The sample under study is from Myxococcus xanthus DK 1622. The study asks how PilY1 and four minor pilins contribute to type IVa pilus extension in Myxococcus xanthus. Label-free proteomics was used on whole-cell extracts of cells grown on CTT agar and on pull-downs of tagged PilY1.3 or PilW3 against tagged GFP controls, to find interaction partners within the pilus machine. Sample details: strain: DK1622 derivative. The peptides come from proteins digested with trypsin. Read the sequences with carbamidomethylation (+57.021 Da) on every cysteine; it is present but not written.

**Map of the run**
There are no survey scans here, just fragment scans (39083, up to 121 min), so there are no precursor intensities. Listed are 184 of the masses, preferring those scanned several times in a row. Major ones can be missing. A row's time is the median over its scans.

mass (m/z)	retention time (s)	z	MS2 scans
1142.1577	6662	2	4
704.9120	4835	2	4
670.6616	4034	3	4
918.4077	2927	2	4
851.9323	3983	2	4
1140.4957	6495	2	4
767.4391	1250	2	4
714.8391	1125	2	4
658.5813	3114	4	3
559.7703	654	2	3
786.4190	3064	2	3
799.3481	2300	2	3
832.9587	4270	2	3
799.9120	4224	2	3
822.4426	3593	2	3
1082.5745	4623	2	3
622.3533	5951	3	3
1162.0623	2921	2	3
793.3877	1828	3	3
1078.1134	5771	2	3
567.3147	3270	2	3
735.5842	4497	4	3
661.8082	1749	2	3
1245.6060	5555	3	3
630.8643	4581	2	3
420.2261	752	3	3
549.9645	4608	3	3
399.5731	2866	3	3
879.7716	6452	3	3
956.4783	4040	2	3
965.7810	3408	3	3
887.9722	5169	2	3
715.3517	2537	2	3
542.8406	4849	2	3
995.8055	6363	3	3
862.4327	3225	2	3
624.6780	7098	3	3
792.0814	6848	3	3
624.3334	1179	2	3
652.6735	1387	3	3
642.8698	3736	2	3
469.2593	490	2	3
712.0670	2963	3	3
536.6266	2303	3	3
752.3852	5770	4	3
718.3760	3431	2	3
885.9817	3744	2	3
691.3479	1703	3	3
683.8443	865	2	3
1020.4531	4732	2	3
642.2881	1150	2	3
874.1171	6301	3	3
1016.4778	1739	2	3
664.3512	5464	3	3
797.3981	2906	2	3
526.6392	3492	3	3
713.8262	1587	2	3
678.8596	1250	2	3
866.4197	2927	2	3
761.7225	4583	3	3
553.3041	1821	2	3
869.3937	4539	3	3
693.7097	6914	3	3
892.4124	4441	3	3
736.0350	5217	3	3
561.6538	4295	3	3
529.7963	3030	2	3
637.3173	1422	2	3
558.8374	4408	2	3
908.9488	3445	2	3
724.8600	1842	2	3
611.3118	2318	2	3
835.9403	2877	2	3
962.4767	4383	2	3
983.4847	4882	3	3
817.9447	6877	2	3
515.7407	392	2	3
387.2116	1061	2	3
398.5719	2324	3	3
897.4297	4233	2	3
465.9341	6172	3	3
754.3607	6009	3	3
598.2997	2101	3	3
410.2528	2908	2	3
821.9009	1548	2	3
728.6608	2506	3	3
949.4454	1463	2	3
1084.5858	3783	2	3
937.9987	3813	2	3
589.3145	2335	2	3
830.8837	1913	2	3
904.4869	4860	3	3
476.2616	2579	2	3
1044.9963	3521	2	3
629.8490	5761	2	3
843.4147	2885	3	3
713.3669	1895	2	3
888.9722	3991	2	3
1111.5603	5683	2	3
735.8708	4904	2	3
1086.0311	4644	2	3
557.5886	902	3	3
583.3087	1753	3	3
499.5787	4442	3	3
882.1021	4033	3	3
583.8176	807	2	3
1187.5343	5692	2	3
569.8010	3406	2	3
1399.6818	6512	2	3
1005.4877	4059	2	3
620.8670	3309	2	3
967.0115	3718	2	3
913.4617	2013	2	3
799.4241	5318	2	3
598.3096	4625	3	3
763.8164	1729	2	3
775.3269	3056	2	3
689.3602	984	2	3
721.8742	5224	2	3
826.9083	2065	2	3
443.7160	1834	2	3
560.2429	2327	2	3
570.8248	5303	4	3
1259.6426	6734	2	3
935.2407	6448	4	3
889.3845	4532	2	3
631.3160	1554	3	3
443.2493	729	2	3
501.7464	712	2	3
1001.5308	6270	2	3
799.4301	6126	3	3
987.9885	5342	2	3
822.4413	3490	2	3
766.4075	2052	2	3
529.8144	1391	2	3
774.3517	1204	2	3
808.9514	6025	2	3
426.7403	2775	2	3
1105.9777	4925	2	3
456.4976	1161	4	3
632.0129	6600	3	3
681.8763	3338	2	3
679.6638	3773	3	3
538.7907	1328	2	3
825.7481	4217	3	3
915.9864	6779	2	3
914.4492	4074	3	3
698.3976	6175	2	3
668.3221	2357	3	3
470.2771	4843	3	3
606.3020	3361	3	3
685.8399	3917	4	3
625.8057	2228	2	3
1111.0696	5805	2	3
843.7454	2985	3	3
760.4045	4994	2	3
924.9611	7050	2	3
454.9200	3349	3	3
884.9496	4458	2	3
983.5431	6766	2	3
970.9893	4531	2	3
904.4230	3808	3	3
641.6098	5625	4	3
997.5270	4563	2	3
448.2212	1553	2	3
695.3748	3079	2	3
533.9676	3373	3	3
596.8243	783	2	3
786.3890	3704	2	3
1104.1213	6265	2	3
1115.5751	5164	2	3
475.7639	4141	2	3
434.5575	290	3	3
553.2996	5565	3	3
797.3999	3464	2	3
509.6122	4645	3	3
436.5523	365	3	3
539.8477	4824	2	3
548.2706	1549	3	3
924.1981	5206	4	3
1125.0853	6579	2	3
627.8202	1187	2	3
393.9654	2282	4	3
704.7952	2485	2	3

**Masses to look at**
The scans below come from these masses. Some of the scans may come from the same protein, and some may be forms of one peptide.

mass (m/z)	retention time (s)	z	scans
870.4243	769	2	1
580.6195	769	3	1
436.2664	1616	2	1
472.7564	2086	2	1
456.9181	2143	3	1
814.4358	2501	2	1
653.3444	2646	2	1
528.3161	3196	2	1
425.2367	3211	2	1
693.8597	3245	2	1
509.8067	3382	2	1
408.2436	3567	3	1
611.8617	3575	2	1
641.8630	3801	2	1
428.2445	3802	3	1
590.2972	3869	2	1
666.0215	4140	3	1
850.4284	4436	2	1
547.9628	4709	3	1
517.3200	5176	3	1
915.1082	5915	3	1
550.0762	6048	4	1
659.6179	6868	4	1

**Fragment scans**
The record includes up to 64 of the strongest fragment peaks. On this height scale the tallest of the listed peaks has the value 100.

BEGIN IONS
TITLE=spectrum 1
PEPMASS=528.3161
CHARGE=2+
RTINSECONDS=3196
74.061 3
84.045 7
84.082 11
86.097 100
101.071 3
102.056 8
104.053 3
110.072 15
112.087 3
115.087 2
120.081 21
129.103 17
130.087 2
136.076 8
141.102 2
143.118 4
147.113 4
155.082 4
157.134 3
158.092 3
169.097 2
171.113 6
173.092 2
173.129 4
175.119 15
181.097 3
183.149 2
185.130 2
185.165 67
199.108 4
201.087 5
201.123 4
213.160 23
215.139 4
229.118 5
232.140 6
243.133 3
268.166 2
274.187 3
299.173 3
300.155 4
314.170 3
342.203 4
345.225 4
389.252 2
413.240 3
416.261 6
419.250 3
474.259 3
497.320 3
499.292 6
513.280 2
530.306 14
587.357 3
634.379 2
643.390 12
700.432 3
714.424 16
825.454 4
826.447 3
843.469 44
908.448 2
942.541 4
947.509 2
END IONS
Assignment: LVEALNALGR
Est. probability: 99%
Assigned peaks:
* 84.045 = imm. E-H2O
* 86.097 = imm. L/I
* 102.056 = imm. E
* 112.087 = imm. R-NH3
* 143.118 = internal-LG-CO
* 157.134 = internal-AL-CO
* 158.092 = y1-NH3
* 171.113 = internal-LG
* 173.092 = internal-EA-CO
* 175.119 = y1
* 185.130 = internal-AL
* 185.165 = a2
* 201.087 = internal-EA
* 201.123 = internal-VE-CO
* 213.160 = b2
* 229.118 = internal-VE
* 232.140 = y2
* 299.173 = internal-ALN
* 300.155 = internal-VEA
* 314.170 = internal-EAL
* 342.203 = b3
* 345.225 = y3
* 413.240 = b4
* 416.261 = y4
* 513.280 = y5-NH3
* 530.306 = y5
* 643.390 = y6
* 714.424 = y7
* 825.454 = y8-H2O
* 826.447 = y8-NH3
* 843.469 = y8
* 942.541 = y9

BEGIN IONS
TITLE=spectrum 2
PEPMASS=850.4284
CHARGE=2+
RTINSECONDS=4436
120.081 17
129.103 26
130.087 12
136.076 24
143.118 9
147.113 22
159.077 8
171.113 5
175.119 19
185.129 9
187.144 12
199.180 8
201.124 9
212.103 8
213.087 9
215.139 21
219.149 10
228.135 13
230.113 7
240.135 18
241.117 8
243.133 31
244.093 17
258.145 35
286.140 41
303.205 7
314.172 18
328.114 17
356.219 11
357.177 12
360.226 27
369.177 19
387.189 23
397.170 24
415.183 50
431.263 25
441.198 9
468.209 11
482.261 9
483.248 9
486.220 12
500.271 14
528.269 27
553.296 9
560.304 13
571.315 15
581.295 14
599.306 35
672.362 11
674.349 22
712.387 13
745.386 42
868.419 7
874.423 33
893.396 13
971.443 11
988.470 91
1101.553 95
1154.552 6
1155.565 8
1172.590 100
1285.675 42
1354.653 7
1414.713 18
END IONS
Assignment: LGDELAQERLADVDR
Est. probability: 85%
Next best: something unlisted - 15%
Assigned peaks:
* 143.118 = a2
* 171.113 = b2
* 175.119 = y1
* 258.145 = a3
* 286.140 = b3
* 314.172 = internal-ELA
* 387.189 = a4
* 397.170 = b4-H2O
* 415.183 = b4
* 500.271 = a5
* 528.269 = b5
* 581.295 = b6-H2O
* 599.306 = b6
* 1101.553 = y9
* 1155.565 = y10-NH3
* 1172.590 = y10
* 1285.675 = y11
* 1414.713 = y12

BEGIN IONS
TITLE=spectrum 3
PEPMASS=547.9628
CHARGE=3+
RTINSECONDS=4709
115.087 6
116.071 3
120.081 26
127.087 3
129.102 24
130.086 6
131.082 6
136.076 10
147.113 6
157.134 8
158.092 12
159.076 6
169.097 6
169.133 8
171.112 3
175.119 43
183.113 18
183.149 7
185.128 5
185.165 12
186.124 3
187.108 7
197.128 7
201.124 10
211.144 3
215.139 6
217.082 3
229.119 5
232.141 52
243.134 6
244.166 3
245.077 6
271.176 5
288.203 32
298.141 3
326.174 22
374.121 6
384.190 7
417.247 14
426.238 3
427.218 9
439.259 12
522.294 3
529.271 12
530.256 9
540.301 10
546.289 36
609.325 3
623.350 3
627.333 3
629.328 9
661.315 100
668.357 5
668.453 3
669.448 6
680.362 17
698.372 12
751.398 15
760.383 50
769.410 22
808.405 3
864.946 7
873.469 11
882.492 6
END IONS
Assignment: TPVELSAALVDEEIR
Est. probability: 98%
Assigned peaks:
* 131.082 = internal-SA-CO
* 157.134 = internal-AL-CO
* 158.092 = y1-NH3
* 159.076 = internal-SA
* 169.133 = internal-PV-CO
* 171.112 = a2
* 175.119 = y1
* 183.113 = internal-LS-H2O
* 185.128 = internal-AL
* 197.128 = internal-PV
* 201.124 = internal-LS
* 215.139 = internal-EL-CO
* 217.082 = internal-DE-CO
* 229.119 = internal-VE
* 243.134 = internal-EL
* 245.077 = internal-DE
* 271.176 = y2-NH3
* 288.203 = y2
* 326.174 = internal-PVE
* 374.121 = internal-DEE
* 417.247 = y3
* 427.218 = b4
* 522.294 = b5-H2O
* 540.301 = b5
* 546.289 = y4
* 609.325 = b6-H2O
* 627.333 = b6
* 661.315 = y5
* 680.362 = b7-H2O
* 698.372 = b7
* 751.398 = b8-H2O
* 760.383 = y6
* 769.410 = b8
* 873.469 = y7
* 882.492 = b9

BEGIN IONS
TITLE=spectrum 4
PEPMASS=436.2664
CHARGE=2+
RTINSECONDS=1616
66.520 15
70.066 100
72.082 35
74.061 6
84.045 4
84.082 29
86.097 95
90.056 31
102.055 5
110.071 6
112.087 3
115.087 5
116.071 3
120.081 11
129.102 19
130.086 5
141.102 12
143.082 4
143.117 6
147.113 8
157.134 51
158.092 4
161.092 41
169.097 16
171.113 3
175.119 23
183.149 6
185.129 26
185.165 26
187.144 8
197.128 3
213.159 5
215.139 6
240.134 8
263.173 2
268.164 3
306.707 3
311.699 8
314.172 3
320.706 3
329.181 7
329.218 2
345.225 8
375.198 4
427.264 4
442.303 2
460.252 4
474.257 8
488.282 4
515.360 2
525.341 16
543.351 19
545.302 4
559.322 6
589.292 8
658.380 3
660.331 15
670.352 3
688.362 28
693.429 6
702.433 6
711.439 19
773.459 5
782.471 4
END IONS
Assignment: KVTLTPAAA
Est. probability: 99%
Assigned peaks:
* 70.066 = imm. P
* 72.082 = imm. V
* 74.061 = imm. T
* 84.082 = imm. K-NH3
* 86.097 = imm. L/I
* 90.056 = y1
* 141.102 = internal-PA-CO
* 143.082 = y2-H2O
* 161.092 = y2
* 169.097 = internal-PA
* 187.144 = internal-TL-CO
* 197.128 = internal-TL-H2O
* 215.139 = internal-TL
* 240.134 = internal-PAA
* 263.173 = b5-H2O²⁺
* 311.699 = b6-H2O²⁺
* 320.706 = b6²⁺
* 329.181 = y4
* 329.218 = b3
* 427.264 = p-H2O²⁺
* 442.303 = b4
* 525.341 = b5-H2O
* 543.351 = b5
* 693.429 = b7-H2O
* 711.439 = b7
* 782.471 = b8

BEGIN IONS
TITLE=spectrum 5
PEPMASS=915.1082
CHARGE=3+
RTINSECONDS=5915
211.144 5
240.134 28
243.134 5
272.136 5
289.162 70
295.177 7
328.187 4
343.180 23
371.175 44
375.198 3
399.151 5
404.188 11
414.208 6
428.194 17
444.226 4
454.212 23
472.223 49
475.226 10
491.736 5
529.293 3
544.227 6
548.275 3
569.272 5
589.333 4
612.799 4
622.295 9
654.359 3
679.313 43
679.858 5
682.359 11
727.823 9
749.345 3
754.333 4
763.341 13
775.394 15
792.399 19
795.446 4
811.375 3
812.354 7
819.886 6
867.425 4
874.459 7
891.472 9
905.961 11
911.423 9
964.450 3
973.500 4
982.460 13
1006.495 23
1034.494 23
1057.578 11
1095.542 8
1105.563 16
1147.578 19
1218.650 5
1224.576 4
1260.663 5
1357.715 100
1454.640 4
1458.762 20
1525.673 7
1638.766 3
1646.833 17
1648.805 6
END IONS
Assignment: ERQPGEDVALEDDALVDVLGFAN(deam)NR
Est. probability: 99%
Assigned peaks:
* 243.134 = internal-LE
* 272.136 = y2-NH3
* 289.162 = y2
* 328.187 = internal-LVD
* 399.151 = internal-PGED
* 404.188 = y3
* 414.208 = b3
* 475.226 = y4
* 491.736 = b9²⁺
* 548.275 = b10²⁺
* 612.799 = b11²⁺
* 622.295 = y5
* 679.313 = y6
* 727.823 = b13²⁺
* 754.333 = b14-H2O²⁺
* 763.341 = b14²⁺
* 792.399 = y7
* 811.375 = b15-NH3²⁺
* 812.354 = b7
* 819.886 = b15²⁺
* 891.472 = y8
* 911.423 = b8
* 964.450 = b9-H2O
* 982.460 = b9
* 1006.495 = y9
* 1095.542 = b10
* 1105.563 = y10
* 1218.650 = y11
* 1224.576 = b11
* 1454.640 = b13
* 1525.673 = b14
* 1638.766 = b15

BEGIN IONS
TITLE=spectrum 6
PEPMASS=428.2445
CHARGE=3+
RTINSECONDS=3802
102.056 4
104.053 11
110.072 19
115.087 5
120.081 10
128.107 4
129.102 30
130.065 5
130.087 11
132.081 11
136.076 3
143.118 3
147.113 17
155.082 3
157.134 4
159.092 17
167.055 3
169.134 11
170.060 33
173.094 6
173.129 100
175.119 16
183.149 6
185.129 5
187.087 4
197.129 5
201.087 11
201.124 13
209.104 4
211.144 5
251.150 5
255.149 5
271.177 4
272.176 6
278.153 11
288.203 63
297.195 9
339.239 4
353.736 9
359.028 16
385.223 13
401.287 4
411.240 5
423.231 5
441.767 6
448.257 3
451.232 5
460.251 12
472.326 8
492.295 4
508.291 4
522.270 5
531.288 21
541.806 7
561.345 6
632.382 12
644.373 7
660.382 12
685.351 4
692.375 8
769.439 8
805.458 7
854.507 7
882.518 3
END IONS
Assignment: SLAELHALGIMK
Est. probability: 99%
Assigned peaks:
* 102.056 = imm. E
* 104.053 = imm. M
* 110.072 = imm. H
* 129.102 = y1-H2O
* 130.087 = y1-NH3
* 147.113 = y1
* 173.129 = a2
* 201.124 = b2
* 278.153 = y2
* 385.223 = y7²⁺
* 441.767 = y8²⁺
* 448.257 = y4
* 451.232 = internal-AELH
* 541.806 = y10²⁺
* 561.345 = y5
* 632.382 = y6
* 769.439 = y7
* 882.518 = y8
Further peaks fit a co-eluting peptide: WLKPLLAGDIR (3+), giving y1 175.119, y2 288.203, y4 460.251, y5 531.288, y6 644.373, y8 854.507

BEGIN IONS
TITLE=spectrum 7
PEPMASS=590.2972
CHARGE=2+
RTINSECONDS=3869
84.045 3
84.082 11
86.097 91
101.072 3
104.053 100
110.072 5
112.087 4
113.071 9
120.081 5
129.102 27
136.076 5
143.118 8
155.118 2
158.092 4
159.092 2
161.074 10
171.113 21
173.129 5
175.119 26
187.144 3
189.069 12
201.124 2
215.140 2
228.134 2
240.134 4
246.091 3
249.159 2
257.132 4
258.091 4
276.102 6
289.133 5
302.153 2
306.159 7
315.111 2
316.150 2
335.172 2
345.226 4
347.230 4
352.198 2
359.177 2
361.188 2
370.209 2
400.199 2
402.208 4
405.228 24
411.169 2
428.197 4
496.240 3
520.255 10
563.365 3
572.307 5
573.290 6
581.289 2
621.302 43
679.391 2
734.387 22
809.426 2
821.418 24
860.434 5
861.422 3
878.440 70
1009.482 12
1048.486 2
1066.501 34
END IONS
Assignment: LGMGSITDVMR
Est. probability: 99%
Assigned peaks:
* 86.097 = imm. L/I
* 104.053 = imm. M
* 112.087 = imm. R-NH3
* 143.118 = a2
* 158.092 = y1-NH3
* 161.074 = internal-GM-CO
* 171.113 = b2
* 173.129 = internal-SI-CO
* 175.119 = y1
* 187.144 = internal-IT-CO
* 189.069 = internal-GM
* 201.124 = internal-SI
* 215.140 = internal-IT
* 246.091 = internal-GMG
* 258.091 = internal-MGS-H2O
* 276.102 = internal-MGS
* 289.133 = y2-NH3
* 302.153 = b3
* 306.159 = y2
* 316.150 = internal-TDV
* 359.177 = b4
* 402.208 = y7-H2O²⁺
* 405.228 = y3
* 428.197 = b5-H2O
* 496.240 = y9-H2O²⁺
* 520.255 = y4
* 581.289 = p-H2O²⁺
* 621.302 = y5
* 734.387 = y6
* 821.418 = y7
* 860.434 = y8-H2O
* 878.440 = y8
* 1009.482 = y9
* 1048.486 = y10-H2O
* 1066.501 = y10

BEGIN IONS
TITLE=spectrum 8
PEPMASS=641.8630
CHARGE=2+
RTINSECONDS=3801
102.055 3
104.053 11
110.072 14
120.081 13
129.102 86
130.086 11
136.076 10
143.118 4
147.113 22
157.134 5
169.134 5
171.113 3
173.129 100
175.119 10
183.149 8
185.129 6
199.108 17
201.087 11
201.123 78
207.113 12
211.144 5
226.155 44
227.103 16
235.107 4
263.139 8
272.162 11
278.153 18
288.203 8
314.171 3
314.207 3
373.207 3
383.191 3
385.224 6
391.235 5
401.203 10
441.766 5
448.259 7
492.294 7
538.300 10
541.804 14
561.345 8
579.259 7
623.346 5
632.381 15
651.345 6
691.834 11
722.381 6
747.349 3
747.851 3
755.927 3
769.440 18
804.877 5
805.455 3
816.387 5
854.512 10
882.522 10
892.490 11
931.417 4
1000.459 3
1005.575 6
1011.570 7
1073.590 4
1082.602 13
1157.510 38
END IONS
The same neutral mass as scan 6, at another charge and at about the same time. Recurring here: scan 6's y4, y5, y6, y7, y7²⁺, y8, y8²⁺ and y10²⁺.
Assignment: SLAELHALGIMK
Est. probability: 99%
Assigned peaks:
* 102.055 = imm. E
* 104.053 = imm. M
* 110.072 = imm. H
* 129.102 = y1-H2O
* 130.086 = y1-NH3
* 143.118 = internal-LG-CO
* 147.113 = y1
* 157.134 = internal-LA-CO
* 171.113 = internal-LG
* 173.129 = a2
* 185.129 = internal-LA
* 201.087 = internal-AE
* 201.123 = b2
* 272.162 = b3
* 278.153 = y2
* 314.171 = internal-LAE
* 373.207 = a4
* 383.191 = b4-H2O
* 385.224 = y7²⁺
* 391.235 = y3
* 401.203 = b4
* 441.766 = y8²⁺
* 448.259 = y4
* 541.804 = y10²⁺
* 561.345 = y5
* 632.381 = y6
* 651.345 = b6
* 722.381 = b7
* 769.440 = y7
* 882.522 = y8
* 892.490 = b9
* 1005.575 = b10
* 1011.570 = y9
* 1082.602 = y10
Further peaks fit a co-eluting peptide: SLIPEPKPEDYDYLSR (3+), giving y1 175.119, b3 314.207, y4 538.300, y6 816.387, y7 931.417, y9 1157.510

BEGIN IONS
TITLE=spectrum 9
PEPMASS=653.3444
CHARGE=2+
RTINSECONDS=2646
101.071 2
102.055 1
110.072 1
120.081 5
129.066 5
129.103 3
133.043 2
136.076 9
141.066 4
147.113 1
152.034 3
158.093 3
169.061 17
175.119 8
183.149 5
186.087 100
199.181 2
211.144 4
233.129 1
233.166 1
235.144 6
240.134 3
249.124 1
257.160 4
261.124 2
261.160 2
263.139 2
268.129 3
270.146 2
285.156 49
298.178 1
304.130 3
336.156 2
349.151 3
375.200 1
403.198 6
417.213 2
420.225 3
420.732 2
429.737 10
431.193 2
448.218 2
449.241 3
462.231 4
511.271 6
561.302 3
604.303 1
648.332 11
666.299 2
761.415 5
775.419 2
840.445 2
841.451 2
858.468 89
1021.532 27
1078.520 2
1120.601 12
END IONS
Assignment: GQVYPLSVSAER
Est. probability: 99%
Assigned peaks:
* 101.071 = imm. Q
* 102.055 = imm. E
* 136.076 = imm. Y
* 158.093 = a2
* 169.061 = b2-NH3
* 175.119 = y1
* 183.149 = internal-PL-CO
* 186.087 = b2
* 211.144 = internal-PL
* 233.129 = internal-YP-CO
* 235.144 = internal-VY-CO
* 257.160 = a3
* 261.124 = internal-YP
* 263.139 = internal-VY
* 268.129 = b3-NH3
* 285.156 = b3
* 298.178 = internal-PLS
* 375.200 = y3
* 420.225 = a4
* 420.732 = y8-H2O²⁺
* 429.737 = y8²⁺
* 431.193 = b4-NH3
* 448.218 = b4
* 462.231 = y4
* 511.271 = y9²⁺
* 561.302 = y5
* 648.332 = y6
* 761.415 = y7
* 858.468 = y8
* 1021.532 = y9
* 1120.601 = y10

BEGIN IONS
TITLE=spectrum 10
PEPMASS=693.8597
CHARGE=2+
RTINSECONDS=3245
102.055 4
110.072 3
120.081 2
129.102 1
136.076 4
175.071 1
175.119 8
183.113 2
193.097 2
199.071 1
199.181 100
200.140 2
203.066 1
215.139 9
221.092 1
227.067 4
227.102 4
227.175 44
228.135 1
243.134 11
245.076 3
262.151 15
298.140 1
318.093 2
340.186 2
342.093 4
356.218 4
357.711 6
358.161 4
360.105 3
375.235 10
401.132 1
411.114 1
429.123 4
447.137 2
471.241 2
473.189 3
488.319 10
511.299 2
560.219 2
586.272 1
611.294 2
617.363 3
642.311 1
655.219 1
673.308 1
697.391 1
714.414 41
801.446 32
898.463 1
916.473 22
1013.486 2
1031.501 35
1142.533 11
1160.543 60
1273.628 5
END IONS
Assignment: LLEDDSPELLSR
Est. probability: 99%
Assigned peaks:
* 102.055 = imm. E
* 175.071 = internal-DS-CO
* 175.119 = y1
* 199.181 = a2
* 203.066 = internal-DS
* 215.139 = internal-LE-CO
* 227.067 = internal-ED-H2O
* 227.102 = internal-PE
* 227.175 = b2
* 243.134 = internal-LE
* 245.076 = internal-ED
* 262.151 = y2
* 318.093 = internal-DDS
* 340.186 = internal-PEL
* 342.093 = internal-EDD-H2O
* 356.218 = b3
* 357.711 = y6²⁺
* 358.161 = internal-LED
* 360.105 = internal-EDD
* 375.235 = y3
* 447.137 = internal-EDDS
* 471.241 = b4
* 473.189 = internal-LEDD
* 488.319 = y4
* 586.272 = b5
* 617.363 = y5
* 673.308 = b6
* 697.391 = y6-NH3
* 714.414 = y6
* 801.446 = y7
* 898.463 = y8-H2O
* 916.473 = y8
* 1013.486 = y9-H2O
* 1031.501 = y9
* 1142.533 = y10-H2O
* 1160.543 = y10
* 1273.628 = y11

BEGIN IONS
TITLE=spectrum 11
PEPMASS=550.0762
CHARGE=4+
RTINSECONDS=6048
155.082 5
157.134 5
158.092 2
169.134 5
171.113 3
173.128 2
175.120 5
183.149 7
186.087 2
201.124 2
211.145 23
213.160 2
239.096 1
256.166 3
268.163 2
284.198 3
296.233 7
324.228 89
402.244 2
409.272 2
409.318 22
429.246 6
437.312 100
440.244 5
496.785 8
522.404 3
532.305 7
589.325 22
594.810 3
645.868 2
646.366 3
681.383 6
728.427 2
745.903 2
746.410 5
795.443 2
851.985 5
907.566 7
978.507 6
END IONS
Assignment: LGPVKLVEALNALGRTYGIGR
Est. probability: 99%
Assigned peaks:
* 158.092 = y1-NH3
* 171.113 = b2
* 175.120 = y1
* 268.163 = b3
* 402.244 = y4
* 440.244 = y8²⁺
* 496.785 = y9²⁺
* 532.305 = y10²⁺
* 589.325 = y11²⁺
* 645.868 = y12²⁺
* 646.366 = y12²⁺ isotope
* 681.383 = y13²⁺
* 745.903 = y14²⁺
* 795.443 = y15²⁺
* 851.985 = y16²⁺
* 907.566 = b9

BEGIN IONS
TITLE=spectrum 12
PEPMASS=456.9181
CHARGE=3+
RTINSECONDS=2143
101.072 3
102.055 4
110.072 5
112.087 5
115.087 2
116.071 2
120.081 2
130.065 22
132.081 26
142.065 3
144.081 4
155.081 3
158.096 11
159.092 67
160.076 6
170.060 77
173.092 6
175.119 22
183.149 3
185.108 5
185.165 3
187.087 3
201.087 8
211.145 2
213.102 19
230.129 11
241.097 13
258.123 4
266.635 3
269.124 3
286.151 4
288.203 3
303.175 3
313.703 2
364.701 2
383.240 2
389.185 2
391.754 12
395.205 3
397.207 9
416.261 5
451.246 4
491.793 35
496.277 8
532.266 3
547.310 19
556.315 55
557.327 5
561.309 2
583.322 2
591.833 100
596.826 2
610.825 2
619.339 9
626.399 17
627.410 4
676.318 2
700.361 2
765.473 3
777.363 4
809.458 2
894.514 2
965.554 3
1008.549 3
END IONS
Assignment: WAEAERPILQR
Est. probability: 99%
Assigned peaks:
* 101.072 = imm. Q
* 102.055 = imm. E
* 112.087 = imm. R-NH3
* 159.092 = imm. W
* 173.092 = internal-AE-CO
* 175.119 = y1
* 183.149 = internal-PI-CO
* 201.087 = internal-AE
* 211.145 = internal-PI
* 230.129 = a2
* 258.123 = b2
* 286.151 = y2-NH3
* 303.175 = y2
* 313.703 = y5²⁺
* 383.240 = y6-NH3²⁺
* 391.754 = y6²⁺
* 416.261 = y3
* 451.246 = p-NH3³⁺
* 491.793 = y8²⁺
* 547.310 = y9-H2O²⁺
* 556.315 = y9²⁺
* 583.322 = y10-NH3²⁺
* 591.833 = y10²⁺
* 626.399 = y5
* 765.473 = y6-NH3
* 894.514 = y7-NH3
* 965.554 = y8-NH3

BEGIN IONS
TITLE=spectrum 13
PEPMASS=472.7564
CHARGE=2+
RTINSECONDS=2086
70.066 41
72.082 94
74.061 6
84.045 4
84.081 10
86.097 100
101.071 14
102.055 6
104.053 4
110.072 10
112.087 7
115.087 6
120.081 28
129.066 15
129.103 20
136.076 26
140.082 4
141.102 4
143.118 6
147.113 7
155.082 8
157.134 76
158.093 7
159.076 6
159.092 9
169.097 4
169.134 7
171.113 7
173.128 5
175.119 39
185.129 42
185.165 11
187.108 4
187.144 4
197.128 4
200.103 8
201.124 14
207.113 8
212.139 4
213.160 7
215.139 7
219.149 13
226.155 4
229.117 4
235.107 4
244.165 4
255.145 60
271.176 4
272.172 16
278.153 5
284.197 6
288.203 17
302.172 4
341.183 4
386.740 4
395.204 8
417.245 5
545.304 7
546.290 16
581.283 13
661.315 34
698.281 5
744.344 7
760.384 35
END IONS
Assignment: ALVDEELR
Est. probability: 50%
Next best: ALVDEEIR - 50%
Assigned peaks (top candidate):
* 72.082 = imm. V
* 84.045 = imm. E-H2O
* 86.097 = imm. L/I
* 102.055 = imm. E
* 112.087 = imm. R-NH3
* 157.134 = a2
* 158.093 = y1-NH3
* 175.119 = y1
* 185.129 = b2
* 185.165 = internal-LV-CO
* 213.160 = internal-LV
* 271.176 = y2-NH3
* 284.197 = b3
* 288.203 = y2
* 417.245 = y3
* 546.290 = y4
* 661.315 = y5
* 760.384 = y6
Further peaks fit a co-eluting peptide: GAAYWYGR (2+), giving b2 129.066, b3 200.103, y3 395.204, y4 581.283, y5 744.344

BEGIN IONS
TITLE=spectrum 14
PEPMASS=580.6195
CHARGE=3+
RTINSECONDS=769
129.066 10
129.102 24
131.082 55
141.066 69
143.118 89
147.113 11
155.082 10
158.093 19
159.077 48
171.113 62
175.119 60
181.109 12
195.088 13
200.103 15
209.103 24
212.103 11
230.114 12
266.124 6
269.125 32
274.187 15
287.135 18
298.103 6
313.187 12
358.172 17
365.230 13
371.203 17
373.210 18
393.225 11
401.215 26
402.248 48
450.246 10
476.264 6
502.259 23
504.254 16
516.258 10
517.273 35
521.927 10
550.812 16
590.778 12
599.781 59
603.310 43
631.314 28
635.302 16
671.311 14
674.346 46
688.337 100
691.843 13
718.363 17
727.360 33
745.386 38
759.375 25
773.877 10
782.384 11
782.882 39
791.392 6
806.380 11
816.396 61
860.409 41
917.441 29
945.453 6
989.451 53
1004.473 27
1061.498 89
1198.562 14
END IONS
Assignment: GTQALAHGSTGAGNDQVR
Est. probability: 99%
Assigned peaks:
* 129.066 = internal-GA
* 131.082 = a2
* 141.066 = b2-H2O
* 158.093 = y1-NH3
* 159.077 = b2
* 175.119 = y1
* 181.109 = internal-AH-CO
* 195.088 = internal-HG
* 200.103 = internal-QA
* 209.103 = internal-AH
* 212.103 = internal-TQ-H2O
* 230.114 = internal-TQ
* 266.124 = internal-AHG
* 269.125 = b3-H2O
* 274.187 = y2
* 287.135 = b3
* 313.187 = internal-QAL
* 358.172 = b4
* 393.225 = internal-ALAH
* 402.248 = y3
* 517.273 = y4
* 590.778 = y12-H2O²⁺
* 599.781 = y12²⁺
* 631.314 = y5
* 635.302 = y13²⁺
* 671.311 = y6-NH3
* 688.337 = y6
* 691.843 = y14²⁺
* 718.363 = b8-H2O
* 727.360 = y15²⁺
* 759.375 = y7
* 782.384 = y16-H2O²⁺
* 782.882 = y16-NH3²⁺
* 791.392 = y16²⁺
* 806.380 = b9-NH3
* 816.396 = y8
* 917.441 = y9
* 1004.473 = y10
* 1061.498 = y11
* 1198.562 = y12

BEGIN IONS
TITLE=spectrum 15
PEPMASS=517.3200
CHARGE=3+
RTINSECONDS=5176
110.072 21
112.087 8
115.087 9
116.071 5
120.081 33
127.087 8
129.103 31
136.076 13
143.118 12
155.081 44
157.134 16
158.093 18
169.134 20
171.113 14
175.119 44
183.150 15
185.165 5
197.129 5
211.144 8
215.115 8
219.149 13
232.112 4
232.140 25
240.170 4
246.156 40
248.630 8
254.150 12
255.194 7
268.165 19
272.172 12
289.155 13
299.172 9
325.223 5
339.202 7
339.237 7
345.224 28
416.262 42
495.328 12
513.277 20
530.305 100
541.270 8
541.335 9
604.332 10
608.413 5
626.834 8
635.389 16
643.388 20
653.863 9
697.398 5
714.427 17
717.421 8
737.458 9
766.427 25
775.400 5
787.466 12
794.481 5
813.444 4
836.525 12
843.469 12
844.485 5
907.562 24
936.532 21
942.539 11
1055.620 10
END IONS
Compared with scan 1, the neutral mass is about 494.32 Da heavier. Shared peaks include scan 1's y2, y3, y4, y5, y6, y7, y8 and y9. Moved by the same mass: scan 1's b3 to 836.525 (b8 here), b4 to 907.562 (b9 here).
Assignment: LGPVKLVEALNALGR
Est. probability: 99%
Assigned peaks:
* 112.087 = imm. R-NH3
* 127.087 = internal-GP-CO
* 143.118 = a2
* 155.081 = internal-GP
* 158.093 = y1-NH3
* 169.134 = internal-PV-CO
* 171.113 = b2
* 175.119 = y1
* 197.129 = internal-PV
* 215.115 = y2-NH3
* 232.140 = y2
* 240.170 = a3
* 254.150 = internal-GPV
* 268.165 = b3
* 299.172 = internal-ALN
* 325.223 = internal-PVK
* 345.224 = y3
* 416.262 = y4
* 495.328 = b5
* 513.277 = y5-NH3
* 530.305 = y5
* 608.413 = b6
* 643.388 = y6
* 697.398 = y7-NH3
* 714.427 = y7
* 836.525 = b8
* 843.469 = y8
* 907.562 = b9
* 942.539 = y9
* 1055.620 = y10

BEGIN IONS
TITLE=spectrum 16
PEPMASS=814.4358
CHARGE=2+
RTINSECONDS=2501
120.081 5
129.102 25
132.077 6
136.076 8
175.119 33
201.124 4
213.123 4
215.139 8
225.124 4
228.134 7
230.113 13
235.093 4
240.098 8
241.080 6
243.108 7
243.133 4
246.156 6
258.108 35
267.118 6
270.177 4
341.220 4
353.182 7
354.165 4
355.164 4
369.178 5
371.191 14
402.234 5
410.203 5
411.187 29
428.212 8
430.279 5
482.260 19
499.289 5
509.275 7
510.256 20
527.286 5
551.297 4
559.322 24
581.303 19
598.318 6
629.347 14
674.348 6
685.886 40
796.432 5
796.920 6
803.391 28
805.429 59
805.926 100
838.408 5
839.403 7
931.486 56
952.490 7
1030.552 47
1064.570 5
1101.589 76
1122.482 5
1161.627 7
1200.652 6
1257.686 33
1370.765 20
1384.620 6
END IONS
Assignment: QELGVAVKEDEALAR
Est. probability: 99%
Assigned peaks:
* 175.119 = y1
* 215.139 = internal-EL-CO
* 225.124 = internal-EL-H2O
* 228.134 = internal-GVA
* 230.113 = a2
* 240.098 = b2-H2O
* 241.080 = b2-NH3
* 243.133 = internal-EL
* 246.156 = y2
* 258.108 = b2
* 341.220 = internal-LGVA
* 353.182 = b3-H2O
* 354.165 = b3-NH3
* 371.191 = b3
* 410.203 = b4-H2O
* 411.187 = b4-NH3
* 428.212 = b4
* 430.279 = y4
* 499.289 = a5
* 509.275 = b5-H2O
* 510.256 = b5-NH3
* 527.286 = b5
* 551.297 = y10²⁺
* 559.322 = y5
* 581.303 = b6-NH3
* 598.318 = b6
* 629.347 = y12²⁺
* 674.348 = y6
* 685.886 = y13²⁺
* 803.391 = y7
* 805.429 = p-H2O²⁺
* 805.926 = p-NH3²⁺
* 931.486 = y8
* 1030.552 = y9
* 1101.589 = y10
* 1200.652 = y11
* 1257.686 = y12
* 1370.765 = y13

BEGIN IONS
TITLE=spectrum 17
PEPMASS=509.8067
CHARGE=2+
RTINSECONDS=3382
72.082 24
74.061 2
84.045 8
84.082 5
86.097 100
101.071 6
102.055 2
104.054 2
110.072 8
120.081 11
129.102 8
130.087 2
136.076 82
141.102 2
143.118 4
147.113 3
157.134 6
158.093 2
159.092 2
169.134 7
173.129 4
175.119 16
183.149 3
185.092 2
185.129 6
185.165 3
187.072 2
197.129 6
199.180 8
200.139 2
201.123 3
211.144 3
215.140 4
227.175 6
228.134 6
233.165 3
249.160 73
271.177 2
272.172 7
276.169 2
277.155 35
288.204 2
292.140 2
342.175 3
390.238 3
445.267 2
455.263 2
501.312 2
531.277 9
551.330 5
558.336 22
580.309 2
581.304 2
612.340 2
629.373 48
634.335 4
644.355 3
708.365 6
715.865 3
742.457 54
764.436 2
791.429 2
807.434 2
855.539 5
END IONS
Assignment: YLIAGNVLR
Est. probability: 99%
Assigned peaks:
* 72.082 = imm. V
* 86.097 = imm. L/I
* 136.076 = imm. Y
* 157.134 = internal-IA-CO
* 158.093 = y1-NH3
* 175.119 = y1
* 185.129 = internal-IA
* 199.180 = internal-LI-CO
* 227.175 = internal-LI
* 249.160 = a2
* 271.177 = y2-NH3
* 277.155 = b2
* 288.204 = y2
* 342.175 = internal-AGNV
* 390.238 = b3
* 501.312 = y4
* 558.336 = y5
* 629.373 = y6
* 742.457 = y7
* 855.539 = y8

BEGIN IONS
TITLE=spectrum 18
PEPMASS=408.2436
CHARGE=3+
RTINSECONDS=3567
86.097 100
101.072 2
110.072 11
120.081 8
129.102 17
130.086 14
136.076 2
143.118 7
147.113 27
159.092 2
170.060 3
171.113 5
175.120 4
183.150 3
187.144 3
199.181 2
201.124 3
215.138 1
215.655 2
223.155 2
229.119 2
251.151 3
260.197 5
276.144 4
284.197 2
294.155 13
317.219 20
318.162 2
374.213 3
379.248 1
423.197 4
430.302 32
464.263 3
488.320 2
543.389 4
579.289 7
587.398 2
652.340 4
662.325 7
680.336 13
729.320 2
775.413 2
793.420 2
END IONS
Assignment: GVHLGDTILGIK
Est. probability: 99%
Assigned peaks:
* 86.097 = imm. L/I
* 110.072 = imm. H
* 129.102 = a2
* 130.086 = y1-NH3
* 143.118 = internal-LG-CO
* 147.113 = y1
* 171.113 = internal-LG
* 187.144 = internal-TI-CO
* 215.138 = internal-TI
* 215.655 = y4²⁺
* 223.155 = internal-HL-CO
* 251.151 = internal-HL
* 260.197 = y2
* 276.144 = b3-H2O
* 284.197 = internal-ILG
* 294.155 = b3
* 317.219 = y3
* 423.197 = internal-HLGD
* 430.302 = y4
* 464.263 = b5
* 543.389 = y5
* 579.289 = b6
* 652.340 = a7
* 662.325 = b7-H2O
* 680.336 = b7
* 775.413 = b8-H2O
* 793.420 = b8

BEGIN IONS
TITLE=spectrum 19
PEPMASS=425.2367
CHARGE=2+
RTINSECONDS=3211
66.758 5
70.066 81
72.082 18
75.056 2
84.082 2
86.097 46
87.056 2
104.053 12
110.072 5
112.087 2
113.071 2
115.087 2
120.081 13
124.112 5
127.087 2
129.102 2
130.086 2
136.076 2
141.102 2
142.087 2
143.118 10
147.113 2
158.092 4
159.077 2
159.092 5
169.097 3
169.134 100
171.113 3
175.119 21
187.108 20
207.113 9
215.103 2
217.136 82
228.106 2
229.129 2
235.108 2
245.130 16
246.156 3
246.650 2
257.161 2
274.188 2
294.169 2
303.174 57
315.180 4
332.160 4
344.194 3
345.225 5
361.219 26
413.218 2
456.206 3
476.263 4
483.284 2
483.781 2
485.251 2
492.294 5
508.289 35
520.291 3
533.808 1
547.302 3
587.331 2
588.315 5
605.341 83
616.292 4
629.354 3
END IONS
Assignment: LMPFSVR
Est. probability: 99%
Assigned peaks:
* 70.066 = imm. P
* 72.082 = imm. V
* 86.097 = imm. L/I
* 104.053 = imm. M
* 112.087 = imm. R-NH3
* 120.081 = imm. F
* 158.092 = y1-NH3
* 169.097 = internal-SV-H2O
* 175.119 = y1
* 187.108 = internal-SV
* 207.113 = internal-FS-CO
* 217.136 = a2
* 235.108 = internal-FS
* 245.130 = b2
* 257.161 = y2-NH3
* 274.188 = y2
* 294.169 = y5-H2O²⁺
* 303.174 = y5²⁺
* 332.160 = internal-PFS
* 344.194 = y3-NH3
* 361.219 = y3
* 508.289 = y4
* 587.331 = y5-H2O
* 588.315 = y5-NH3
* 605.341 = y5

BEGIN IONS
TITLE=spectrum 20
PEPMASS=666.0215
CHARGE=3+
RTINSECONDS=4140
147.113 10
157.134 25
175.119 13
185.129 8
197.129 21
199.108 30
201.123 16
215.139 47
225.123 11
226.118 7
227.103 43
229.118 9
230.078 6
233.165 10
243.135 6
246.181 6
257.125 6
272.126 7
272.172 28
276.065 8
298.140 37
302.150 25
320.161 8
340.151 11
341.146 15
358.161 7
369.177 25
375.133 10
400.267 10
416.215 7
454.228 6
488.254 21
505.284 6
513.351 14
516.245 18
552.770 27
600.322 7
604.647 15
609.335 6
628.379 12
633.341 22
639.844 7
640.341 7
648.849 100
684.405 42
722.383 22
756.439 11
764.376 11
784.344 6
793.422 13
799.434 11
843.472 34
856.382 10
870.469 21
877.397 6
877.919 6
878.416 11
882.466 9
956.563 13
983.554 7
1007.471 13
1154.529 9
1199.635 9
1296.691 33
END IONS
Assignment: ALPEAAFPGGELSQDLKPR
Est. probability: 99%
Assigned peaks:
* 157.134 = a2
* 175.119 = y1
* 185.129 = b2
* 272.126 = internal-EAA
* 272.172 = y2
* 298.140 = internal-PEA
* 302.150 = internal-FPG
* 341.146 = internal-PGGE
* 369.177 = internal-PEAA
* 400.267 = y3
* 454.228 = internal-PGGEL
* 513.351 = y4
* 516.245 = internal-PEAAF
* 600.322 = y11²⁺
* 604.647 = y17³⁺
* 628.379 = y5
* 639.844 = y12-H2O²⁺
* 640.341 = y12-NH3²⁺
* 648.849 = y12²⁺
* 722.383 = y13²⁺
* 756.439 = y6
* 793.422 = y15²⁺
* 843.472 = y7
* 1199.635 = y11
* 1296.691 = y12

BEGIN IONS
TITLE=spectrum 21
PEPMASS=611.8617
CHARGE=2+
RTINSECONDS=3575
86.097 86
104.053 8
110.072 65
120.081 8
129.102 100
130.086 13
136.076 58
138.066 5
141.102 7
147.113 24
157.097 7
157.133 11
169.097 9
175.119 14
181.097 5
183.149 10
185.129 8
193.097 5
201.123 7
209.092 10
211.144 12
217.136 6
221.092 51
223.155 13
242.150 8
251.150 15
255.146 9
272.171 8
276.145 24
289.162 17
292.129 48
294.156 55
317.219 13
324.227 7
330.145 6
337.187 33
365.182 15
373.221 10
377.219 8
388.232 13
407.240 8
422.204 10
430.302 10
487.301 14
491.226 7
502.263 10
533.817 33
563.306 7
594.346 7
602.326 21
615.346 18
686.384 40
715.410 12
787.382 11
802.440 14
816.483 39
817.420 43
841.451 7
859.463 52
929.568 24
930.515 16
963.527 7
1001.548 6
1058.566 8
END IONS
Same neutral mass as scan 18, in a different charge state and at about the same time. Recurring here: scan 18's b3, y1, y3 and y4.
Assignment: GVHLGDTILGIK
Est. probability: 99%
Assigned peaks:
* 86.097 = imm. L/I
* 110.072 = imm. H
* 129.102 = a2
* 130.086 = y1-NH3
* 147.113 = y1
* 157.097 = b2
* 223.155 = internal-HL-CO
* 251.150 = internal-HL
* 276.145 = b3-H2O
* 294.156 = b3
* 317.219 = y3
* 407.240 = b4
* 430.302 = y4
* 533.817 = y10²⁺
* 816.483 = y8
* 929.568 = y9
* 963.527 = b10

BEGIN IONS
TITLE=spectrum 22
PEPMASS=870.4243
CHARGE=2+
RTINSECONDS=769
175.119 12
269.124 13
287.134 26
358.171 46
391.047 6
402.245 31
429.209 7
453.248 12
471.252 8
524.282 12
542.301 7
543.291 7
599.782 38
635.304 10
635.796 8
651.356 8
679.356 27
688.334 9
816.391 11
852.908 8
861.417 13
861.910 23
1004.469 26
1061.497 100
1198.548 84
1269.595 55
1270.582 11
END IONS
The same neutral mass as scan 14, at another charge and at about the same time. The peaks in common include that scan's y3, y6, y8, y10, y11, y12, y12²⁺ and y13²⁺.
Assignment: GTQALAHGSTGAGNDQVR
Est. probability: 99%
Assigned peaks:
* 175.119 = y1
* 269.124 = b3-H2O
* 287.134 = b3
* 358.171 = b4
* 402.245 = y3
* 453.248 = b5-H2O
* 471.252 = b5
* 524.282 = b6-H2O
* 542.301 = b6
* 599.782 = y12²⁺
* 635.304 = y13²⁺
* 651.356 = a7
* 679.356 = b7
* 688.334 = y6
* 816.391 = y8
* 861.417 = p-H2O²⁺
* 861.910 = p-NH3²⁺
* 1004.469 = y10
* 1061.497 = y11
* 1198.548 = y12
* 1269.595 = y13

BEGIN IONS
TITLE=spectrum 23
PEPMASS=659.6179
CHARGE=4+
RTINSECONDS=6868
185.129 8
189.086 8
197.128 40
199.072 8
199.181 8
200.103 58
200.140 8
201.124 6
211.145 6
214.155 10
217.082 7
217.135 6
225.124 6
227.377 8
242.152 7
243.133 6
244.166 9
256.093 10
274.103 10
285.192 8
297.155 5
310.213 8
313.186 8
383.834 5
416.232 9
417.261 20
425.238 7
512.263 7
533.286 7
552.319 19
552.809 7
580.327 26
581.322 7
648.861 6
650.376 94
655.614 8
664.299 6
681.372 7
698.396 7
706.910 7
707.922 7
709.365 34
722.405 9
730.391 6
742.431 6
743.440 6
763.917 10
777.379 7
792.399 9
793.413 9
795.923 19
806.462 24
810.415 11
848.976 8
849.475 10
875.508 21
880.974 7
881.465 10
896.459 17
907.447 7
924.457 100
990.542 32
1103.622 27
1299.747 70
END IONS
Assignment: no confident match

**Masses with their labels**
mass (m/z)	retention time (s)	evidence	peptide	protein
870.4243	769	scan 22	GTQALAHGSTGAGNDQVR	argG
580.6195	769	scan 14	GTQALAHGSTGAGNDQVR	argG
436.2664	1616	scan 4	KVTLTPAAA	FKBP-type peptidyl-prolyl isomerase, trigger factor family (Q1DD35)
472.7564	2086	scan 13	ALVDEELR (I or L uncertain)	FKBP-type peptidyl-prolyl isomerase, trigger factor family (Q1DD35)
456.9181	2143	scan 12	WAEAERPILQR	FKBP-type peptidyl-prolyl isomerase, trigger factor family (Q1DD35)
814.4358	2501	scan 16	QELGVAVKEDEALAR	FKBP-type peptidyl-prolyl isomerase, trigger factor family (Q1DD35)
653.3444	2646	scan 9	GQVYPLSVSAER	argG
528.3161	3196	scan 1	LVEALNALGR	argG
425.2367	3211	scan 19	LMPFSVR	FKBP-type peptidyl-prolyl isomerase, trigger factor family (Q1DD35)
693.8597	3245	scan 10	LLEDDSPELLSR	FKBP-type peptidyl-prolyl isomerase, trigger factor family (Q1DD35)
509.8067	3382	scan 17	YLIAGNVLR	argG
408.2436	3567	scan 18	GVHLGDTILGIK	argG
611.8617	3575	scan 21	GVHLGDTILGIK	argG
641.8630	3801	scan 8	SLAELHALGIMK	FKBP-type peptidyl-prolyl isomerase, trigger factor family (Q1DD35)
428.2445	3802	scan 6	SLAELHALGIMK	FKBP-type peptidyl-prolyl isomerase, trigger factor family (Q1DD35)
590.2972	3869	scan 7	LGMGSITDVMR	FKBP-type peptidyl-prolyl isomerase, trigger factor family (Q1DD35)
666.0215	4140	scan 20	ALPEAAFPGGELSQDLKPR	argG
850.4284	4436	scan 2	LGDELAQERLADVDR	a variant or close relative of FKBP-type peptidyl-prolyl isomerase, trigger factor family (Q1DD35)
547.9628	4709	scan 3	TPVELSAALVDEEIR	FKBP-type peptidyl-prolyl isomerase, trigger factor family (Q1DD35)
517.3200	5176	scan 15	LGPVKLVEALNALGR	argG
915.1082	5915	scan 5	ERQPGEDVALEDDALVDVLGFAN(deam)NR	FKBP-type peptidyl-prolyl isomerase, trigger factor family (Q1DD35)
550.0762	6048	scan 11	LGPVKLVEALNALGRTYGIGR	argG
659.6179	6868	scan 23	not assigned	-

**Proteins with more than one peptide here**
- Scans 1, 9, 11, 14, 15, 17, 18, 20, 21 and 22: 8 peptides of argininosuccinate synthase (argG, Q1D261). These scans cover residues 77-97, 112-129, 197-215 and 234-266 of its 396 residues.
- Scans 2, 3, 4, 5, 6, 7, 8, 10, 12, 13, 16 and 19: 11 peptides of FKBP-type peptidyl-prolyl isomerase, trigger factor family (MXAN_1178, Q1DD35) or of its close relatives.